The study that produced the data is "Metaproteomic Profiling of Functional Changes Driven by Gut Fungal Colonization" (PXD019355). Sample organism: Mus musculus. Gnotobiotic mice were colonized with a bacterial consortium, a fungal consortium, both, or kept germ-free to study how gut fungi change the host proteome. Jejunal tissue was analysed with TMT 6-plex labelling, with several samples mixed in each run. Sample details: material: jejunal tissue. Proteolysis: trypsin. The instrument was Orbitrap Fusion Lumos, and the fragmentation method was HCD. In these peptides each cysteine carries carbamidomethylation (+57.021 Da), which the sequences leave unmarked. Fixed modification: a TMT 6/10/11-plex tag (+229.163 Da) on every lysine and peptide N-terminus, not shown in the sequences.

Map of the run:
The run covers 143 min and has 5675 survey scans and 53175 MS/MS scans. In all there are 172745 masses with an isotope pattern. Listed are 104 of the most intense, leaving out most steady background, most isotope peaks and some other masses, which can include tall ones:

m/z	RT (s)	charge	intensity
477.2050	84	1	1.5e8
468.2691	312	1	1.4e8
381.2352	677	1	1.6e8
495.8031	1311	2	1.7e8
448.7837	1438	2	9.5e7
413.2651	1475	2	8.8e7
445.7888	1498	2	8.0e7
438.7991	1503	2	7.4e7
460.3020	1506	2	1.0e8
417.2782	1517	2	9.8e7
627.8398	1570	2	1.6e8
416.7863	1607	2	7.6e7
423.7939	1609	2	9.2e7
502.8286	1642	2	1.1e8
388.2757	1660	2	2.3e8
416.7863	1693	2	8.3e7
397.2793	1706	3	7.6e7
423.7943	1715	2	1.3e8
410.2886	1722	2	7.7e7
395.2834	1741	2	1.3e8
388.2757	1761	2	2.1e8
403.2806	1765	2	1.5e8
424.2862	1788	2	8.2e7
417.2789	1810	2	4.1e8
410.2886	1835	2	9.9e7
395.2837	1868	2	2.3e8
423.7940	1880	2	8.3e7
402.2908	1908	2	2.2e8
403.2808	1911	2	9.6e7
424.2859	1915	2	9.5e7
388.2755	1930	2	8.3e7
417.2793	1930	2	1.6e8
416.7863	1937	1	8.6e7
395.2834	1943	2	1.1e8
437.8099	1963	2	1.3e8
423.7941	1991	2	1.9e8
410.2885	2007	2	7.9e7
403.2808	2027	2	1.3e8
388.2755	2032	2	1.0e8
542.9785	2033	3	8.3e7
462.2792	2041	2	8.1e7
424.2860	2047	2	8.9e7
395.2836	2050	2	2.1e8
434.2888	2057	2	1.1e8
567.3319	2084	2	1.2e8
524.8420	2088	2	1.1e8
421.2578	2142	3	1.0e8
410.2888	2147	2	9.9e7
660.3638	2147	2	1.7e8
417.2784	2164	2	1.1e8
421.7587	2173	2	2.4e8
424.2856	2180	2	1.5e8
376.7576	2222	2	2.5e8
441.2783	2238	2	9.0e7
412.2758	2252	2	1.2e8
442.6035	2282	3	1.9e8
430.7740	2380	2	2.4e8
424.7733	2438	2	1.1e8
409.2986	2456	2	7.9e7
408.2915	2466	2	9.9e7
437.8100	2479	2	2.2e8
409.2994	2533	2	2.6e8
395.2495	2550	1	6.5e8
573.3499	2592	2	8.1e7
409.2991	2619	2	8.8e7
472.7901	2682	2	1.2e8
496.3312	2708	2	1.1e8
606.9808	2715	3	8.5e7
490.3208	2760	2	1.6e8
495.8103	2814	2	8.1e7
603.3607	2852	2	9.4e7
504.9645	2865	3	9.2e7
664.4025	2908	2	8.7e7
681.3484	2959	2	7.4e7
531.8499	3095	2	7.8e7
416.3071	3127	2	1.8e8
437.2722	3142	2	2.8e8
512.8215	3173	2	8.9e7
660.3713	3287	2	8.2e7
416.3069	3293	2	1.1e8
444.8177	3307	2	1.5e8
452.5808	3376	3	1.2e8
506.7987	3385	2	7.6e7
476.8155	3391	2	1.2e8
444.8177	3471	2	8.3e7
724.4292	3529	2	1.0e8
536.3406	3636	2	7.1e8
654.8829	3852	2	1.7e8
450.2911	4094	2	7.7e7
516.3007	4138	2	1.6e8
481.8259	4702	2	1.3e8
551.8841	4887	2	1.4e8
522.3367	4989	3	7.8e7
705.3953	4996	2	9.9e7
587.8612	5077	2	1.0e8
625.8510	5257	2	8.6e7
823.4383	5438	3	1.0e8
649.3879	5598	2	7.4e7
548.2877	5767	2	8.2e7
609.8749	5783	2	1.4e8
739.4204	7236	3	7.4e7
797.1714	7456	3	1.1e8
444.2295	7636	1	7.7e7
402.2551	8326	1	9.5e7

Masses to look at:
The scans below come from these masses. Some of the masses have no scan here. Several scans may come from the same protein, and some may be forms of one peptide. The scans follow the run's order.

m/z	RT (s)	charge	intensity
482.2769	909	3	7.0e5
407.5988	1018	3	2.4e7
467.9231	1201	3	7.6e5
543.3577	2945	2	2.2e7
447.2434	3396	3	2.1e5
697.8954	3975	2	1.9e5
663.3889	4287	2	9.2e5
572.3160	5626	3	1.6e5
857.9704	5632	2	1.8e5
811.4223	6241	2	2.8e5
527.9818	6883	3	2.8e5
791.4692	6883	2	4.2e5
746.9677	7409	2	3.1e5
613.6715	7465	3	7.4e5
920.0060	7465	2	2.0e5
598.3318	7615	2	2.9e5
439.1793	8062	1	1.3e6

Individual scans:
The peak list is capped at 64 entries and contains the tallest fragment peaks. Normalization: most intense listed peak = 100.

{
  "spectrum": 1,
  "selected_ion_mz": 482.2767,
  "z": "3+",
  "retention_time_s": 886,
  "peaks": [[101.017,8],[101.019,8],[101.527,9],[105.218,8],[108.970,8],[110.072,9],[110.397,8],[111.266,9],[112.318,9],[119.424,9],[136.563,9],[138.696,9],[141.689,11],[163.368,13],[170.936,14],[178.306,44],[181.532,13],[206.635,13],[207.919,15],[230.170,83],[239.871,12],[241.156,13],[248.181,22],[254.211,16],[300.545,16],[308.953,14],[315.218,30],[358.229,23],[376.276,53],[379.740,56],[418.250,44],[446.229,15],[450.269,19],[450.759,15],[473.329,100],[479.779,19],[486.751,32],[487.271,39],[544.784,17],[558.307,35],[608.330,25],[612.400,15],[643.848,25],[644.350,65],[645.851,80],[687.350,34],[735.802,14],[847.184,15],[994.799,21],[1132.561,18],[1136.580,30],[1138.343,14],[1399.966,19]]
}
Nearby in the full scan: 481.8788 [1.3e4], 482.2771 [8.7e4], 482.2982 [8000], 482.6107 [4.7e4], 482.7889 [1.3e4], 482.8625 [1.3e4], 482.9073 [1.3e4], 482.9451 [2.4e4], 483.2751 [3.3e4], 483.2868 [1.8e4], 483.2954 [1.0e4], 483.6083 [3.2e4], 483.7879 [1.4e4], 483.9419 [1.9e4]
What it could be:
#1 QEAEERPK (0.99)
Peak labels:
y(1): 376.276
y(2): 473.329
y(3)^2: 315.218
y(4)^2: 379.740
y(6)^2: 479.779
b(1): 358.229
b(2): 487.271
b(3): 558.307
b(4): 687.350
b(6)^2: 486.751
y(3)-NH3: 612.400
whole tag: 230.170

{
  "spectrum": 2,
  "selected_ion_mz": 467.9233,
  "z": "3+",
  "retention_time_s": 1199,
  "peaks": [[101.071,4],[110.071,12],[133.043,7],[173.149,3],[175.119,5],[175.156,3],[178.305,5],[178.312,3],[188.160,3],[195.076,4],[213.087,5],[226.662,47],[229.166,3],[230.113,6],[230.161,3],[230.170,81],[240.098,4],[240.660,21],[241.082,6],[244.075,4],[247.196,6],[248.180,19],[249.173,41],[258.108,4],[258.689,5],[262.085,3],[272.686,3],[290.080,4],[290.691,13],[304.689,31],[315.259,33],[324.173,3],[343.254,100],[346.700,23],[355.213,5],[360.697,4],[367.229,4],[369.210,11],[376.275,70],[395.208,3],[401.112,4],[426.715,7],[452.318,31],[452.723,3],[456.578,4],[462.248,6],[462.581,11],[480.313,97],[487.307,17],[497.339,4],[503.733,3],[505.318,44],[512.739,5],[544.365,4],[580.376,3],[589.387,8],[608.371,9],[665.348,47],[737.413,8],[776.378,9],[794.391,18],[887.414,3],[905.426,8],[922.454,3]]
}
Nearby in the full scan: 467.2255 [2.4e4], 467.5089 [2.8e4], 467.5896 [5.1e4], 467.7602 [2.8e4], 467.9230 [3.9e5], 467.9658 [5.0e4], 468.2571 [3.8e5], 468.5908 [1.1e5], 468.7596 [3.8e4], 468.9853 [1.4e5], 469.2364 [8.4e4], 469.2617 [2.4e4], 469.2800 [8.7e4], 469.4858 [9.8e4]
What it could be:
#1 LHQECEK (0.99)
Peak labels:
y(1): 376.275
y(2): 505.318
y(3): 665.348
y(4): 794.391
y(5): 922.454
b(1): 343.254
b(2): 480.313
b(2)^2: 240.660
b(3): 608.371
b(3)^2: 304.689
b(4): 737.413
b(4)^2: 369.210
y(2)-H2O: 487.307
y(3)-H2O^2: 324.173
y(4)-H2O: 776.378
y(5)-NH3: 905.426
y(5)-H2O^2: 452.723
b(4)-NH3^2: 360.697
a(1): 315.259
a(2): 452.318
a(3): 580.376
precursor-NH3^3: 462.248
int QE-CO: 230.113
int QE-H2O: 240.098
int QE: 258.108
int EC-CO: 262.085
int EC: 290.080
Imm-Q: 101.071
Imm-H: 110.071
Imm-C(cam): 133.043
whole tag: 230.170

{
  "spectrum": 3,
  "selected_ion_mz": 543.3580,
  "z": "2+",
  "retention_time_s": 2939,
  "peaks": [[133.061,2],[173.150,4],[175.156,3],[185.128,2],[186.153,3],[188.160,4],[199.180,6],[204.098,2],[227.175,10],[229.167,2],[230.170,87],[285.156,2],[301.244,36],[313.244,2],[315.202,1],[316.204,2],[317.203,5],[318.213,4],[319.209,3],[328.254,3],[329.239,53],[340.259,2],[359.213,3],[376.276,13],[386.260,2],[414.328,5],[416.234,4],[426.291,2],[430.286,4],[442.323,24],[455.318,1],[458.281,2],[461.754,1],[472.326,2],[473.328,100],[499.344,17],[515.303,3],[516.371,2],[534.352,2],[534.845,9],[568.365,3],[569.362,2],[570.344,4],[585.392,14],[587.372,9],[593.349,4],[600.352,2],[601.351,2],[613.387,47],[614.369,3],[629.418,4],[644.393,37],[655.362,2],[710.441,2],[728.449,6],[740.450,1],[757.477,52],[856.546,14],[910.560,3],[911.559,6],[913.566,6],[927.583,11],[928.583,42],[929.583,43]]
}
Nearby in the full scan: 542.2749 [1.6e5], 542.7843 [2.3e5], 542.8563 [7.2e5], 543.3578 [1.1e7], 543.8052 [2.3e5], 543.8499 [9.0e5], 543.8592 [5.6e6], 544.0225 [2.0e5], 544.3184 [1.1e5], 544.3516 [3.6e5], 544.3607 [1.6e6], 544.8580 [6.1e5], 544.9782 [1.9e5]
What it could be: unknown

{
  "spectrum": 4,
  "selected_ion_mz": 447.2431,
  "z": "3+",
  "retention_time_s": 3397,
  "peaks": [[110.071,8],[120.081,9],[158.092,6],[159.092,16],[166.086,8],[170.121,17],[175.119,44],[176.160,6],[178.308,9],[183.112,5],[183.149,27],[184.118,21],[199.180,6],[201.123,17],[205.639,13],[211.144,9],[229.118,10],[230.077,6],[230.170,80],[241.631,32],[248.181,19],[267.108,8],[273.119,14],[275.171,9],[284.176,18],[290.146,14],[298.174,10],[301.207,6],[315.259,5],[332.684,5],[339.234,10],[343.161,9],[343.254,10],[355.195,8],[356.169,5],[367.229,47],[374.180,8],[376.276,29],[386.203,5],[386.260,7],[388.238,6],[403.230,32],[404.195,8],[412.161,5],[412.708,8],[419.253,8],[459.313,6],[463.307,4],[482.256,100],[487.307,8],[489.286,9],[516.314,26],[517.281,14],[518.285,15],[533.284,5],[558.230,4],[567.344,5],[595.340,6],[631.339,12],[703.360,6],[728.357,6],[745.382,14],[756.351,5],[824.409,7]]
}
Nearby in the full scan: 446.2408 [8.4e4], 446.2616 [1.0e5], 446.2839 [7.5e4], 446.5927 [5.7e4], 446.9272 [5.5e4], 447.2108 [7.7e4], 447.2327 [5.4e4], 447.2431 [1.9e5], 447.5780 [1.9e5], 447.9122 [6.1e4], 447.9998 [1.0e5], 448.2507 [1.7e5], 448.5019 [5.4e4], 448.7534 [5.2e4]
What it could be:
#1 HDLNDLIDR (0.99)
Peak labels:
y(1): 175.119
y(2): 290.146
y(3): 403.230
y(4): 516.314
y(5): 631.339
y(6): 745.382
b(1): 367.229
b(1)^2: 184.118
b(2): 482.256
b(2)^2: 241.631
b(3): 595.340
b(3)^2: 298.174
b(4)^2: 355.195
b(5): 824.409
b(5)^2: 412.708
y(1)-NH3: 158.092
y(2)-NH3: 273.119
y(3)-NH3: 386.203
y(6)-NH3: 728.357
b(5)-NH3^2: 404.195
b(7)-NH3^2: 517.281
a(1): 339.234
a(3): 567.344
int DL-CO: 201.123
int DL: 229.118
int ND: 230.077
int DLN: 343.161
Imm-H: 110.071
whole tag: 230.170

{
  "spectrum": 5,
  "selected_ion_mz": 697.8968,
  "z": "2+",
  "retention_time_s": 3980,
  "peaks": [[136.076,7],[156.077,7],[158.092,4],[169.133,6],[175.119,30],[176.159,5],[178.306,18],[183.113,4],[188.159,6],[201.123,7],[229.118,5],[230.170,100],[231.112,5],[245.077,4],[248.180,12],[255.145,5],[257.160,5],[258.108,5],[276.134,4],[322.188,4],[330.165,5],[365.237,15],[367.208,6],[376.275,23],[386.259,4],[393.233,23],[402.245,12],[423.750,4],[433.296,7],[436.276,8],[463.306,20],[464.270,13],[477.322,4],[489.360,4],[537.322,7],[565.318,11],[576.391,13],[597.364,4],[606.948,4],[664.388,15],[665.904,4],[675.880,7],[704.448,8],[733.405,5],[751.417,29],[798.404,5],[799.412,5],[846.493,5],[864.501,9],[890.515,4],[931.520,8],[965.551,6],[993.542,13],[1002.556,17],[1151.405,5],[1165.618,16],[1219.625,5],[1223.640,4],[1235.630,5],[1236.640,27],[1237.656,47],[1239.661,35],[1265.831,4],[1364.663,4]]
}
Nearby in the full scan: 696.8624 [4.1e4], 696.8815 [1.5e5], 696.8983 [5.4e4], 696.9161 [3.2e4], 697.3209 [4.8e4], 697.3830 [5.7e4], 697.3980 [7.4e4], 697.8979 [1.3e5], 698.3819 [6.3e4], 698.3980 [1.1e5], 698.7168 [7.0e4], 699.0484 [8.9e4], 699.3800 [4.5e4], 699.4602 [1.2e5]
What it could be:
#1 YATVSLEQVR (0.99)
Peak labels:
y(1): 175.119
y(3): 402.245
y(8): 931.520
y(9): 1002.556
b(1): 393.233
b(2): 464.270
b(3): 565.318
b(4): 664.388
b(5): 751.417
b(6): 864.501
b(7): 993.542
y(1)-NH3: 158.092
y(2)-NH3: 257.160
b(5)-H2O: 733.405
b(6)-H2O: 846.493
a(1): 365.237
a(2): 436.276
a(3): 537.322
a(7): 965.551
int SLE: 330.165
Imm-Y: 136.076
whole tag: 230.170

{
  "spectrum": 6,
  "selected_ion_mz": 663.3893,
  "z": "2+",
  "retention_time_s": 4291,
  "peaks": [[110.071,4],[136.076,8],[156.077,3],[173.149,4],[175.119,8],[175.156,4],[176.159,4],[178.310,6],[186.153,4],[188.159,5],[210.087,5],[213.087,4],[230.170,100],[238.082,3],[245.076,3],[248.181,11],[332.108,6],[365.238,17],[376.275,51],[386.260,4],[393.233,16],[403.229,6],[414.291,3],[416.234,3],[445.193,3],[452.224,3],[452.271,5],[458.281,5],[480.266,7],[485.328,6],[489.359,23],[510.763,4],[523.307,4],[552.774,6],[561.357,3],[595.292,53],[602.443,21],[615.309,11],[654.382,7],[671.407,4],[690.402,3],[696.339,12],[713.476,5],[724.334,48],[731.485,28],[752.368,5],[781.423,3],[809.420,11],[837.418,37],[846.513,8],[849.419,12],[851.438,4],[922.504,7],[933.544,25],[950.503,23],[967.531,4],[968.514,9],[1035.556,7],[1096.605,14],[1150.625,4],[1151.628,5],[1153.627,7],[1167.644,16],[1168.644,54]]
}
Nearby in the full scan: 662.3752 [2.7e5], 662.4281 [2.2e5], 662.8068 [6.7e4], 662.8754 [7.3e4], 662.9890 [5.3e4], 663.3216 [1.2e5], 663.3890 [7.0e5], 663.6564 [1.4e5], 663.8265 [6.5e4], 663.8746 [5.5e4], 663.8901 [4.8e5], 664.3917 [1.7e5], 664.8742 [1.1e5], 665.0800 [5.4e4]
What it could be:
#1 YSDELLK (0.99)
Peak labels:
y(1): 376.275
y(2): 489.359
y(3): 602.443
y(4): 731.485
y(5): 846.513
y(6): 933.544
b(1): 393.233
b(2): 480.266
b(3): 595.292
b(4): 724.334
b(5): 837.418
b(6): 950.503
y(4)-H2O: 713.476
a(1): 365.238
a(2): 452.271
a(4): 696.339
a(5): 809.420
a(6): 922.504
precursor-H2O^2: 654.382
int DE: 245.076
int SDE: 332.108
int SDEL: 445.193
Imm-Y: 136.076
whole tag: 230.170

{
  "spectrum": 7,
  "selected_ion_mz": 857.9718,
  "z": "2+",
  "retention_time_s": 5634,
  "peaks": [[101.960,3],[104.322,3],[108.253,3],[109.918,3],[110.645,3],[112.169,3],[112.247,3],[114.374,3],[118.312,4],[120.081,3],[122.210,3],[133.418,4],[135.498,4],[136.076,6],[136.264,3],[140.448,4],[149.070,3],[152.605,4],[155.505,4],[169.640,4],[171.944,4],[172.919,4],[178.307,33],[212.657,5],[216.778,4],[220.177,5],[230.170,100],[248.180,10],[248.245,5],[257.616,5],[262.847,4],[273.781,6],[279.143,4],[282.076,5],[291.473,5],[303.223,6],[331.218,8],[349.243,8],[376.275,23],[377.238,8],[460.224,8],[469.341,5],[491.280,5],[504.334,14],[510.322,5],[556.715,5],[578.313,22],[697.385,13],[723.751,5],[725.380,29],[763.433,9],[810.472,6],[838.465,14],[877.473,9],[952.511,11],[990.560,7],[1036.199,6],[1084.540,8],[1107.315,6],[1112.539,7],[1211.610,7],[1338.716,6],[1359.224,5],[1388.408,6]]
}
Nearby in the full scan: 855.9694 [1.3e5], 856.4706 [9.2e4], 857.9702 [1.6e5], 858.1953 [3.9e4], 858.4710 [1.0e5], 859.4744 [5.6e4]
What it could be:
#1 FGGSFLNCVQK (0.99)
Peak labels:
y(1): 376.275
y(2): 504.334
y(4): 763.433
y(5): 877.473
y(6): 990.560
b(1): 377.238
b(3): 491.280
b(4): 578.313
b(5): 725.380
b(6): 838.465
b(7): 952.511
b(8): 1112.539
b(9): 1211.610
a(1): 349.243
a(5): 697.385
a(6): 810.472
a(8): 1084.540
Imm-F: 120.081
whole tag: 230.170

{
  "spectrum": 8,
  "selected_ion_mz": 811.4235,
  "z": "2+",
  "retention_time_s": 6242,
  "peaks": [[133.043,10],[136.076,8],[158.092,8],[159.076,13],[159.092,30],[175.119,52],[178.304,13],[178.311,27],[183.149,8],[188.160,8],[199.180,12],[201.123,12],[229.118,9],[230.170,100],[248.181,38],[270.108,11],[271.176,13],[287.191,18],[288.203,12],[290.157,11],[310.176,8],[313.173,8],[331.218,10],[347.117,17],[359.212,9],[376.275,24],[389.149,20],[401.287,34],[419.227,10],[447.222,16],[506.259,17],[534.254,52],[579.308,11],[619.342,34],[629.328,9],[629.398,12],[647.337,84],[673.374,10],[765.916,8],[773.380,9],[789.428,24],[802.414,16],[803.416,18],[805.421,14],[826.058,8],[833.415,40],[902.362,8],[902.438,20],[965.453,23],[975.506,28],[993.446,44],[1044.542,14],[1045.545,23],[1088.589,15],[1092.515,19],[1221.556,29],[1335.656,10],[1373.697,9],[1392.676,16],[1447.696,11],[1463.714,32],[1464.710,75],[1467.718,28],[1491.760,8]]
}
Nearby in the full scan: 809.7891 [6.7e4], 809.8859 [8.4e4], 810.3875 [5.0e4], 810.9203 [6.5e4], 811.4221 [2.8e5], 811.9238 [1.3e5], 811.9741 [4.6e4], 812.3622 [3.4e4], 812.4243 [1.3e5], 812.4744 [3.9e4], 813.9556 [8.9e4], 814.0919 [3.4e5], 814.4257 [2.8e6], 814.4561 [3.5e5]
What it could be:
#1 GCSIWCVELIR (0.99)
Peak labels:
y(1): 175.119
y(2): 288.203
y(3): 401.287
y(5): 629.398
y(6): 789.428
y(7): 975.506
y(8): 1088.589
y(10): 1335.656
b(1): 287.191
b(2): 447.222
b(3): 534.254
b(4): 647.337
b(5): 833.415
b(6): 993.446
b(7): 1092.515
b(8): 1221.556
y(1)-NH3: 158.092
y(2)-NH3: 271.176
y(9)-H2O^2: 579.308
b(4)-H2O: 629.328
a(2): 419.227
a(3): 506.259
a(4): 619.342
a(5): 805.421
a(6): 965.453
precursor-H2O^2: 802.414
int SI: 201.123
int VE: 229.118
int WC: 347.117
int CVE: 389.149
Imm-C(cam): 133.043
Imm-W: 159.092
whole tag: 230.170

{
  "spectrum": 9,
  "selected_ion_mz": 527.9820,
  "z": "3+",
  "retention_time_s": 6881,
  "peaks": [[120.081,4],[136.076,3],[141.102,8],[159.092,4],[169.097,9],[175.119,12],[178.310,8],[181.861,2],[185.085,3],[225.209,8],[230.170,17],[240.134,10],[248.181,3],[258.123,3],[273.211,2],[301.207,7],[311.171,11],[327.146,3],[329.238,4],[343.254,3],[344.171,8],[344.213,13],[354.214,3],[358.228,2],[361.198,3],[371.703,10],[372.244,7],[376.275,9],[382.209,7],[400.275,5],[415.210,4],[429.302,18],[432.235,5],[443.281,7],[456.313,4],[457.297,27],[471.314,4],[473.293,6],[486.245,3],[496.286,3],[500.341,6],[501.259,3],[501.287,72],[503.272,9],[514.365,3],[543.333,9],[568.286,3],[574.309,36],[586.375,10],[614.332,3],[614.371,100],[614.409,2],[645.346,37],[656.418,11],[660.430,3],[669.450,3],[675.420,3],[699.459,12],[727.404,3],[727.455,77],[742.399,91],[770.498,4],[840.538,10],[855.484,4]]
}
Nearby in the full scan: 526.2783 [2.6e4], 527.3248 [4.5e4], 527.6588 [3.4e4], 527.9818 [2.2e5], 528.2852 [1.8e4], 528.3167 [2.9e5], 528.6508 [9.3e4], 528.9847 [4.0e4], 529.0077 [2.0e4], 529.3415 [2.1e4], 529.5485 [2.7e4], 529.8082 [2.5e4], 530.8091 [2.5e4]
What it could be:
#1 AAELLLPAAAAWR (0.99)
Peak labels:
y(1): 175.119
y(2): 361.198
y(3): 432.235
y(4): 503.272
y(5): 574.309
y(6): 645.346
y(7): 742.399
y(7)^2: 371.703
y(8): 855.484
b(1): 301.207
b(2): 372.244
b(3): 501.287
b(4): 614.371
b(5): 727.455
b(6): 840.538
y(2)-NH3: 344.171
y(3)-NH3: 415.210
y(4)-NH3: 486.245
a(1): 273.211
a(3): 473.293
a(4): 586.375
a(5): 699.459
int PA-CO: 141.102
int PA: 169.097
int PAA: 240.134
int AW: 258.123
int PAAA: 311.171
int PAAAA: 382.209
int PAAAAW: 568.286
Imm-W: 159.092
whole tag: 230.170

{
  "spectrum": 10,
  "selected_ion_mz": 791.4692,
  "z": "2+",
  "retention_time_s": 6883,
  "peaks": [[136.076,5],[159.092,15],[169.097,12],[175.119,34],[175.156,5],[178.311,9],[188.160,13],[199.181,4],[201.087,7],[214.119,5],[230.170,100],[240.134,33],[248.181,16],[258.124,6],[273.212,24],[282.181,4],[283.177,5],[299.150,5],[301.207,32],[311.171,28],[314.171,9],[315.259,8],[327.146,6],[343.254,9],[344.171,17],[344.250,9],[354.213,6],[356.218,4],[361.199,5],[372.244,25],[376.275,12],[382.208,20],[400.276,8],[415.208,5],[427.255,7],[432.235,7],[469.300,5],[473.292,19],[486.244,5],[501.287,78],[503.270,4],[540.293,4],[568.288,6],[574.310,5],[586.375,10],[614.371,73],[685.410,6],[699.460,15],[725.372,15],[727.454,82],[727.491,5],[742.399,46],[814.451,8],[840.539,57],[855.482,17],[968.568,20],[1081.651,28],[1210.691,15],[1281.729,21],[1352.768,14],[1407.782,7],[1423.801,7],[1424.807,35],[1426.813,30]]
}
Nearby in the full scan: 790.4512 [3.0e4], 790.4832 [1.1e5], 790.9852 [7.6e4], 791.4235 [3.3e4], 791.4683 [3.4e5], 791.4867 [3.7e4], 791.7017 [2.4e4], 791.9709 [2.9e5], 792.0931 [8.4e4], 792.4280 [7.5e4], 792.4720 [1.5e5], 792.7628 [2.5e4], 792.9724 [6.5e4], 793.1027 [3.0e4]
The same neutral mass as scan 9, at another charge and at about the same time. The peaks in common include that scan's b(6), y(1), y(2), y(3), y(4), y(5), y(7) and y(8).
What it could be:
#1 AAELLLPAAAAWR (0.99)
Peak labels:
y(1): 175.119
y(2): 361.199
y(3): 432.235
y(4): 503.270
y(5): 574.310
y(7): 742.399
y(8): 855.482
y(9): 968.568
y(10): 1081.651
y(11): 1210.691
y(12): 1281.729
b(1): 301.207
b(2): 372.244
b(3): 501.287
b(4): 614.371
b(5): 727.454
b(6): 840.539
y(2)-NH3: 344.171
y(3)-NH3: 415.208
y(4)-NH3: 486.244
y(7)-NH3: 725.372
a(1): 273.212
a(2): 344.250
a(3): 473.292
a(4): 586.375
a(5): 699.460
int PA: 169.097
int AE: 201.087
int AAA: 214.119
int PAA: 240.134
int AW: 258.124
int LPA: 282.181
int PAAA: 311.171
int AEL: 314.171
int ELL: 356.218
int PAAAA: 382.208
int AELL: 427.255
int ELLL: 469.300
int PAAAAW: 568.288
Imm-W: 159.092
whole tag: 230.170

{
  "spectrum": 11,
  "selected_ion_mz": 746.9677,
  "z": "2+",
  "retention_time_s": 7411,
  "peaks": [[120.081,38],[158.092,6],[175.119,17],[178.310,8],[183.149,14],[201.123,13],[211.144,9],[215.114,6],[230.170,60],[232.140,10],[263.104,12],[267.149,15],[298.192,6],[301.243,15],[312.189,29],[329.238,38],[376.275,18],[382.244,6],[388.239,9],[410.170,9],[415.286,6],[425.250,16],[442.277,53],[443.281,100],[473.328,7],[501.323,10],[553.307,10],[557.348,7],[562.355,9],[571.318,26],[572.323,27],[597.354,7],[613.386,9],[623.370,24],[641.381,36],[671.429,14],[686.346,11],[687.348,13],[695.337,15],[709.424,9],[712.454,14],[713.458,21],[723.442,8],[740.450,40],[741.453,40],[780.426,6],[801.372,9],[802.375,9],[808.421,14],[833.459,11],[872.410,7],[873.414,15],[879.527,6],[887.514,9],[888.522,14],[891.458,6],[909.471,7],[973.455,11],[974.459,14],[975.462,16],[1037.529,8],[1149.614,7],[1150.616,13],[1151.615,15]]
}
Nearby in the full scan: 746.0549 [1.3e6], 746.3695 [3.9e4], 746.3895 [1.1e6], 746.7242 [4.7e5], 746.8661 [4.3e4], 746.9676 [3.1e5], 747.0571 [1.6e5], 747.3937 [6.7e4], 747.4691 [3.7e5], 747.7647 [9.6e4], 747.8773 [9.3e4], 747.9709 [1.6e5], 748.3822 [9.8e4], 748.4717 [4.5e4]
What it could be:
#1 TGLLGIFWK (0.90)
Peak labels:
y(1): 376.275
y(2): 562.355
y(3): 709.424
y(5): 879.527
b(2): 388.239
b(3): 501.323
b(5): 671.429
a(3): 473.328
Imm-F: 120.081
whole tag: 230.170
Likely also present: VNPTVFFDITADDEPLGR (3+, m/z 745.72): y(1) 175.119, y(2) 232.140, y(4) 442.277, b(2) 443.281, y(5) 571.318, b(4) 641.381, y(6) 686.346, b(5) 740.450, y(7) 801.372, y(8) 872.410, b(6) 887.514, y(9) 973.455, b(8) 1149.614

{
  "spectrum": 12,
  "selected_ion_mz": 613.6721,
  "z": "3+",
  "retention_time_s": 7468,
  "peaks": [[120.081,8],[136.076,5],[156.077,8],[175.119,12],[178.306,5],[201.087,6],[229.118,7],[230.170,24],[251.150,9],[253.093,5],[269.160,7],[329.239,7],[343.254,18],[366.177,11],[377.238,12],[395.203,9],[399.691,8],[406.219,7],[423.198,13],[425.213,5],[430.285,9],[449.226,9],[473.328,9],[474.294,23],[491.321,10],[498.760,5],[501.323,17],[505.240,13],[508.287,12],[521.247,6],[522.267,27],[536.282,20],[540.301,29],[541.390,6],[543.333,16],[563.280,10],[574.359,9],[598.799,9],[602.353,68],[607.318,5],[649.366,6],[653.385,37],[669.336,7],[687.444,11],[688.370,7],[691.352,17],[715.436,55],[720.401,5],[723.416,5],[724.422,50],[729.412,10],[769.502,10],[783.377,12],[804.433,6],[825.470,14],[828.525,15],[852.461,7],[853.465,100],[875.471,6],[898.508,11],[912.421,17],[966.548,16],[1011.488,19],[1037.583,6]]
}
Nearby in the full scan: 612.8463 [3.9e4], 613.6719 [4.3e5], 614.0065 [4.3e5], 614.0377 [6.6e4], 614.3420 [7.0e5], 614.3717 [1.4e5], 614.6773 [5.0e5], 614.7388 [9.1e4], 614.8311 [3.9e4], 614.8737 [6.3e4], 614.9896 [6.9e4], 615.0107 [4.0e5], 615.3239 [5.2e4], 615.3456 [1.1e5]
What it could be:
#1 LMQLIVENFPSYR (0.99)
Peak labels:
y(1): 175.119
y(3): 425.213
y(4): 522.267
y(5): 669.336
y(6): 783.377
y(7): 912.421
y(8): 1011.488
b(1): 343.254
b(2): 474.294
b(3): 602.353
b(4): 715.436
b(5): 828.525
y(4)-NH3: 505.240
a(3): 574.359
a(4): 687.444
Imm-F: 120.081
Imm-Y: 136.076
whole tag: 230.170

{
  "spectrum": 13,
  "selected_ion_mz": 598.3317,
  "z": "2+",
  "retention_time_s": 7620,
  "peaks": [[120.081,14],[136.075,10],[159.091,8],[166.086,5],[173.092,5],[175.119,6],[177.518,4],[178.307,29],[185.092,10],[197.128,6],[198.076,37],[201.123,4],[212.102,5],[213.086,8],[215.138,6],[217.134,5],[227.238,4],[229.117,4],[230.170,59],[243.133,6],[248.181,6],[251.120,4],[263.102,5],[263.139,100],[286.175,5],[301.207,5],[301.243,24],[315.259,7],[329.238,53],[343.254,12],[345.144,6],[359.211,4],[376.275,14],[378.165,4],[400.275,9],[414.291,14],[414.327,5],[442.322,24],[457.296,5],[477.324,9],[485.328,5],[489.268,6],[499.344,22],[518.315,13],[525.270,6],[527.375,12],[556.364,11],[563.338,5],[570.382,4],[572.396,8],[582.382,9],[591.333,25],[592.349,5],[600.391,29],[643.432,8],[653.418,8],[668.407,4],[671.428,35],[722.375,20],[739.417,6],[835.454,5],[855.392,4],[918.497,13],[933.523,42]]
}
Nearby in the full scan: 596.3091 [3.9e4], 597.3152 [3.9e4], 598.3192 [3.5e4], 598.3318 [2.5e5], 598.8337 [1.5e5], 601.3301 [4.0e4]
What it could be:
#1 VLGTAFDPF (0.99)
Peak labels:
y(1): 166.086
y(2): 263.139
y(3): 378.165
b(1): 329.238
b(2): 442.322
b(3): 499.344
b(4): 600.391
b(5): 671.428
b(7): 933.523
b(4)-H2O: 582.382
b(5)-H2O: 653.418
a(1): 301.243
a(2): 414.327
a(4): 572.396
a(5): 643.432
int TA: 173.092
int DP-CO: 185.092
int DP: 213.086
int FD: 263.102
Imm-F: 120.081
whole tag: 230.170

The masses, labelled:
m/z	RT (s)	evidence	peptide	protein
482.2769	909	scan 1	QEAEERPK	Hsph1
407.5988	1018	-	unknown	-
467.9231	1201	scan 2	LHQECEK	Hsph1
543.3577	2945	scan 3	unknown	-
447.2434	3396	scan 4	HDLNDLIDR	Thnsl2
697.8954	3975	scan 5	YATVSLEQVR	QNG1
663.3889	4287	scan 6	YSDELLK	QNG1
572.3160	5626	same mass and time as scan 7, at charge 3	FGGSFLNCVQK	QNG1
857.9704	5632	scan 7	FGGSFLNCVQK	QNG1
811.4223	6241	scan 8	GCSIWCVELIR	QNG1
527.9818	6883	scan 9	AAELLLPAAAAWR	QNG1
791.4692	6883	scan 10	AAELLLPAAAAWR	QNG1
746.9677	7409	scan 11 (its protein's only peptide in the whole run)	TGLLGIFWK	Tmem167a (rests on one peptide)
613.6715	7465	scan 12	LMQLIVENFPSYR	QNG1
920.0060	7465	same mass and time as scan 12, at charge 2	LMQLIVENFPSYR	QNG1
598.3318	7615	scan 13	VLGTAFDPF	Hsph1
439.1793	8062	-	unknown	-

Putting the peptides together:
- Scans 1, 2 and 13: 3 peptides of Heat shock protein 105 kDa (Hsph1, Q61699). These scans cover residues 222-230, 266-272 and 708-715 of its 858 residues.
- Scans 5, 6, 7, 8, 9, 10 and 12: 6 peptides of Queuosine 5'-phosphate N-glycosylase/hydrolase (QNG1, G3X8U3). These scans cover residues 31-43, 120-129, 161-171, 179-191, 252-258 and 278-288 of its 338 residues.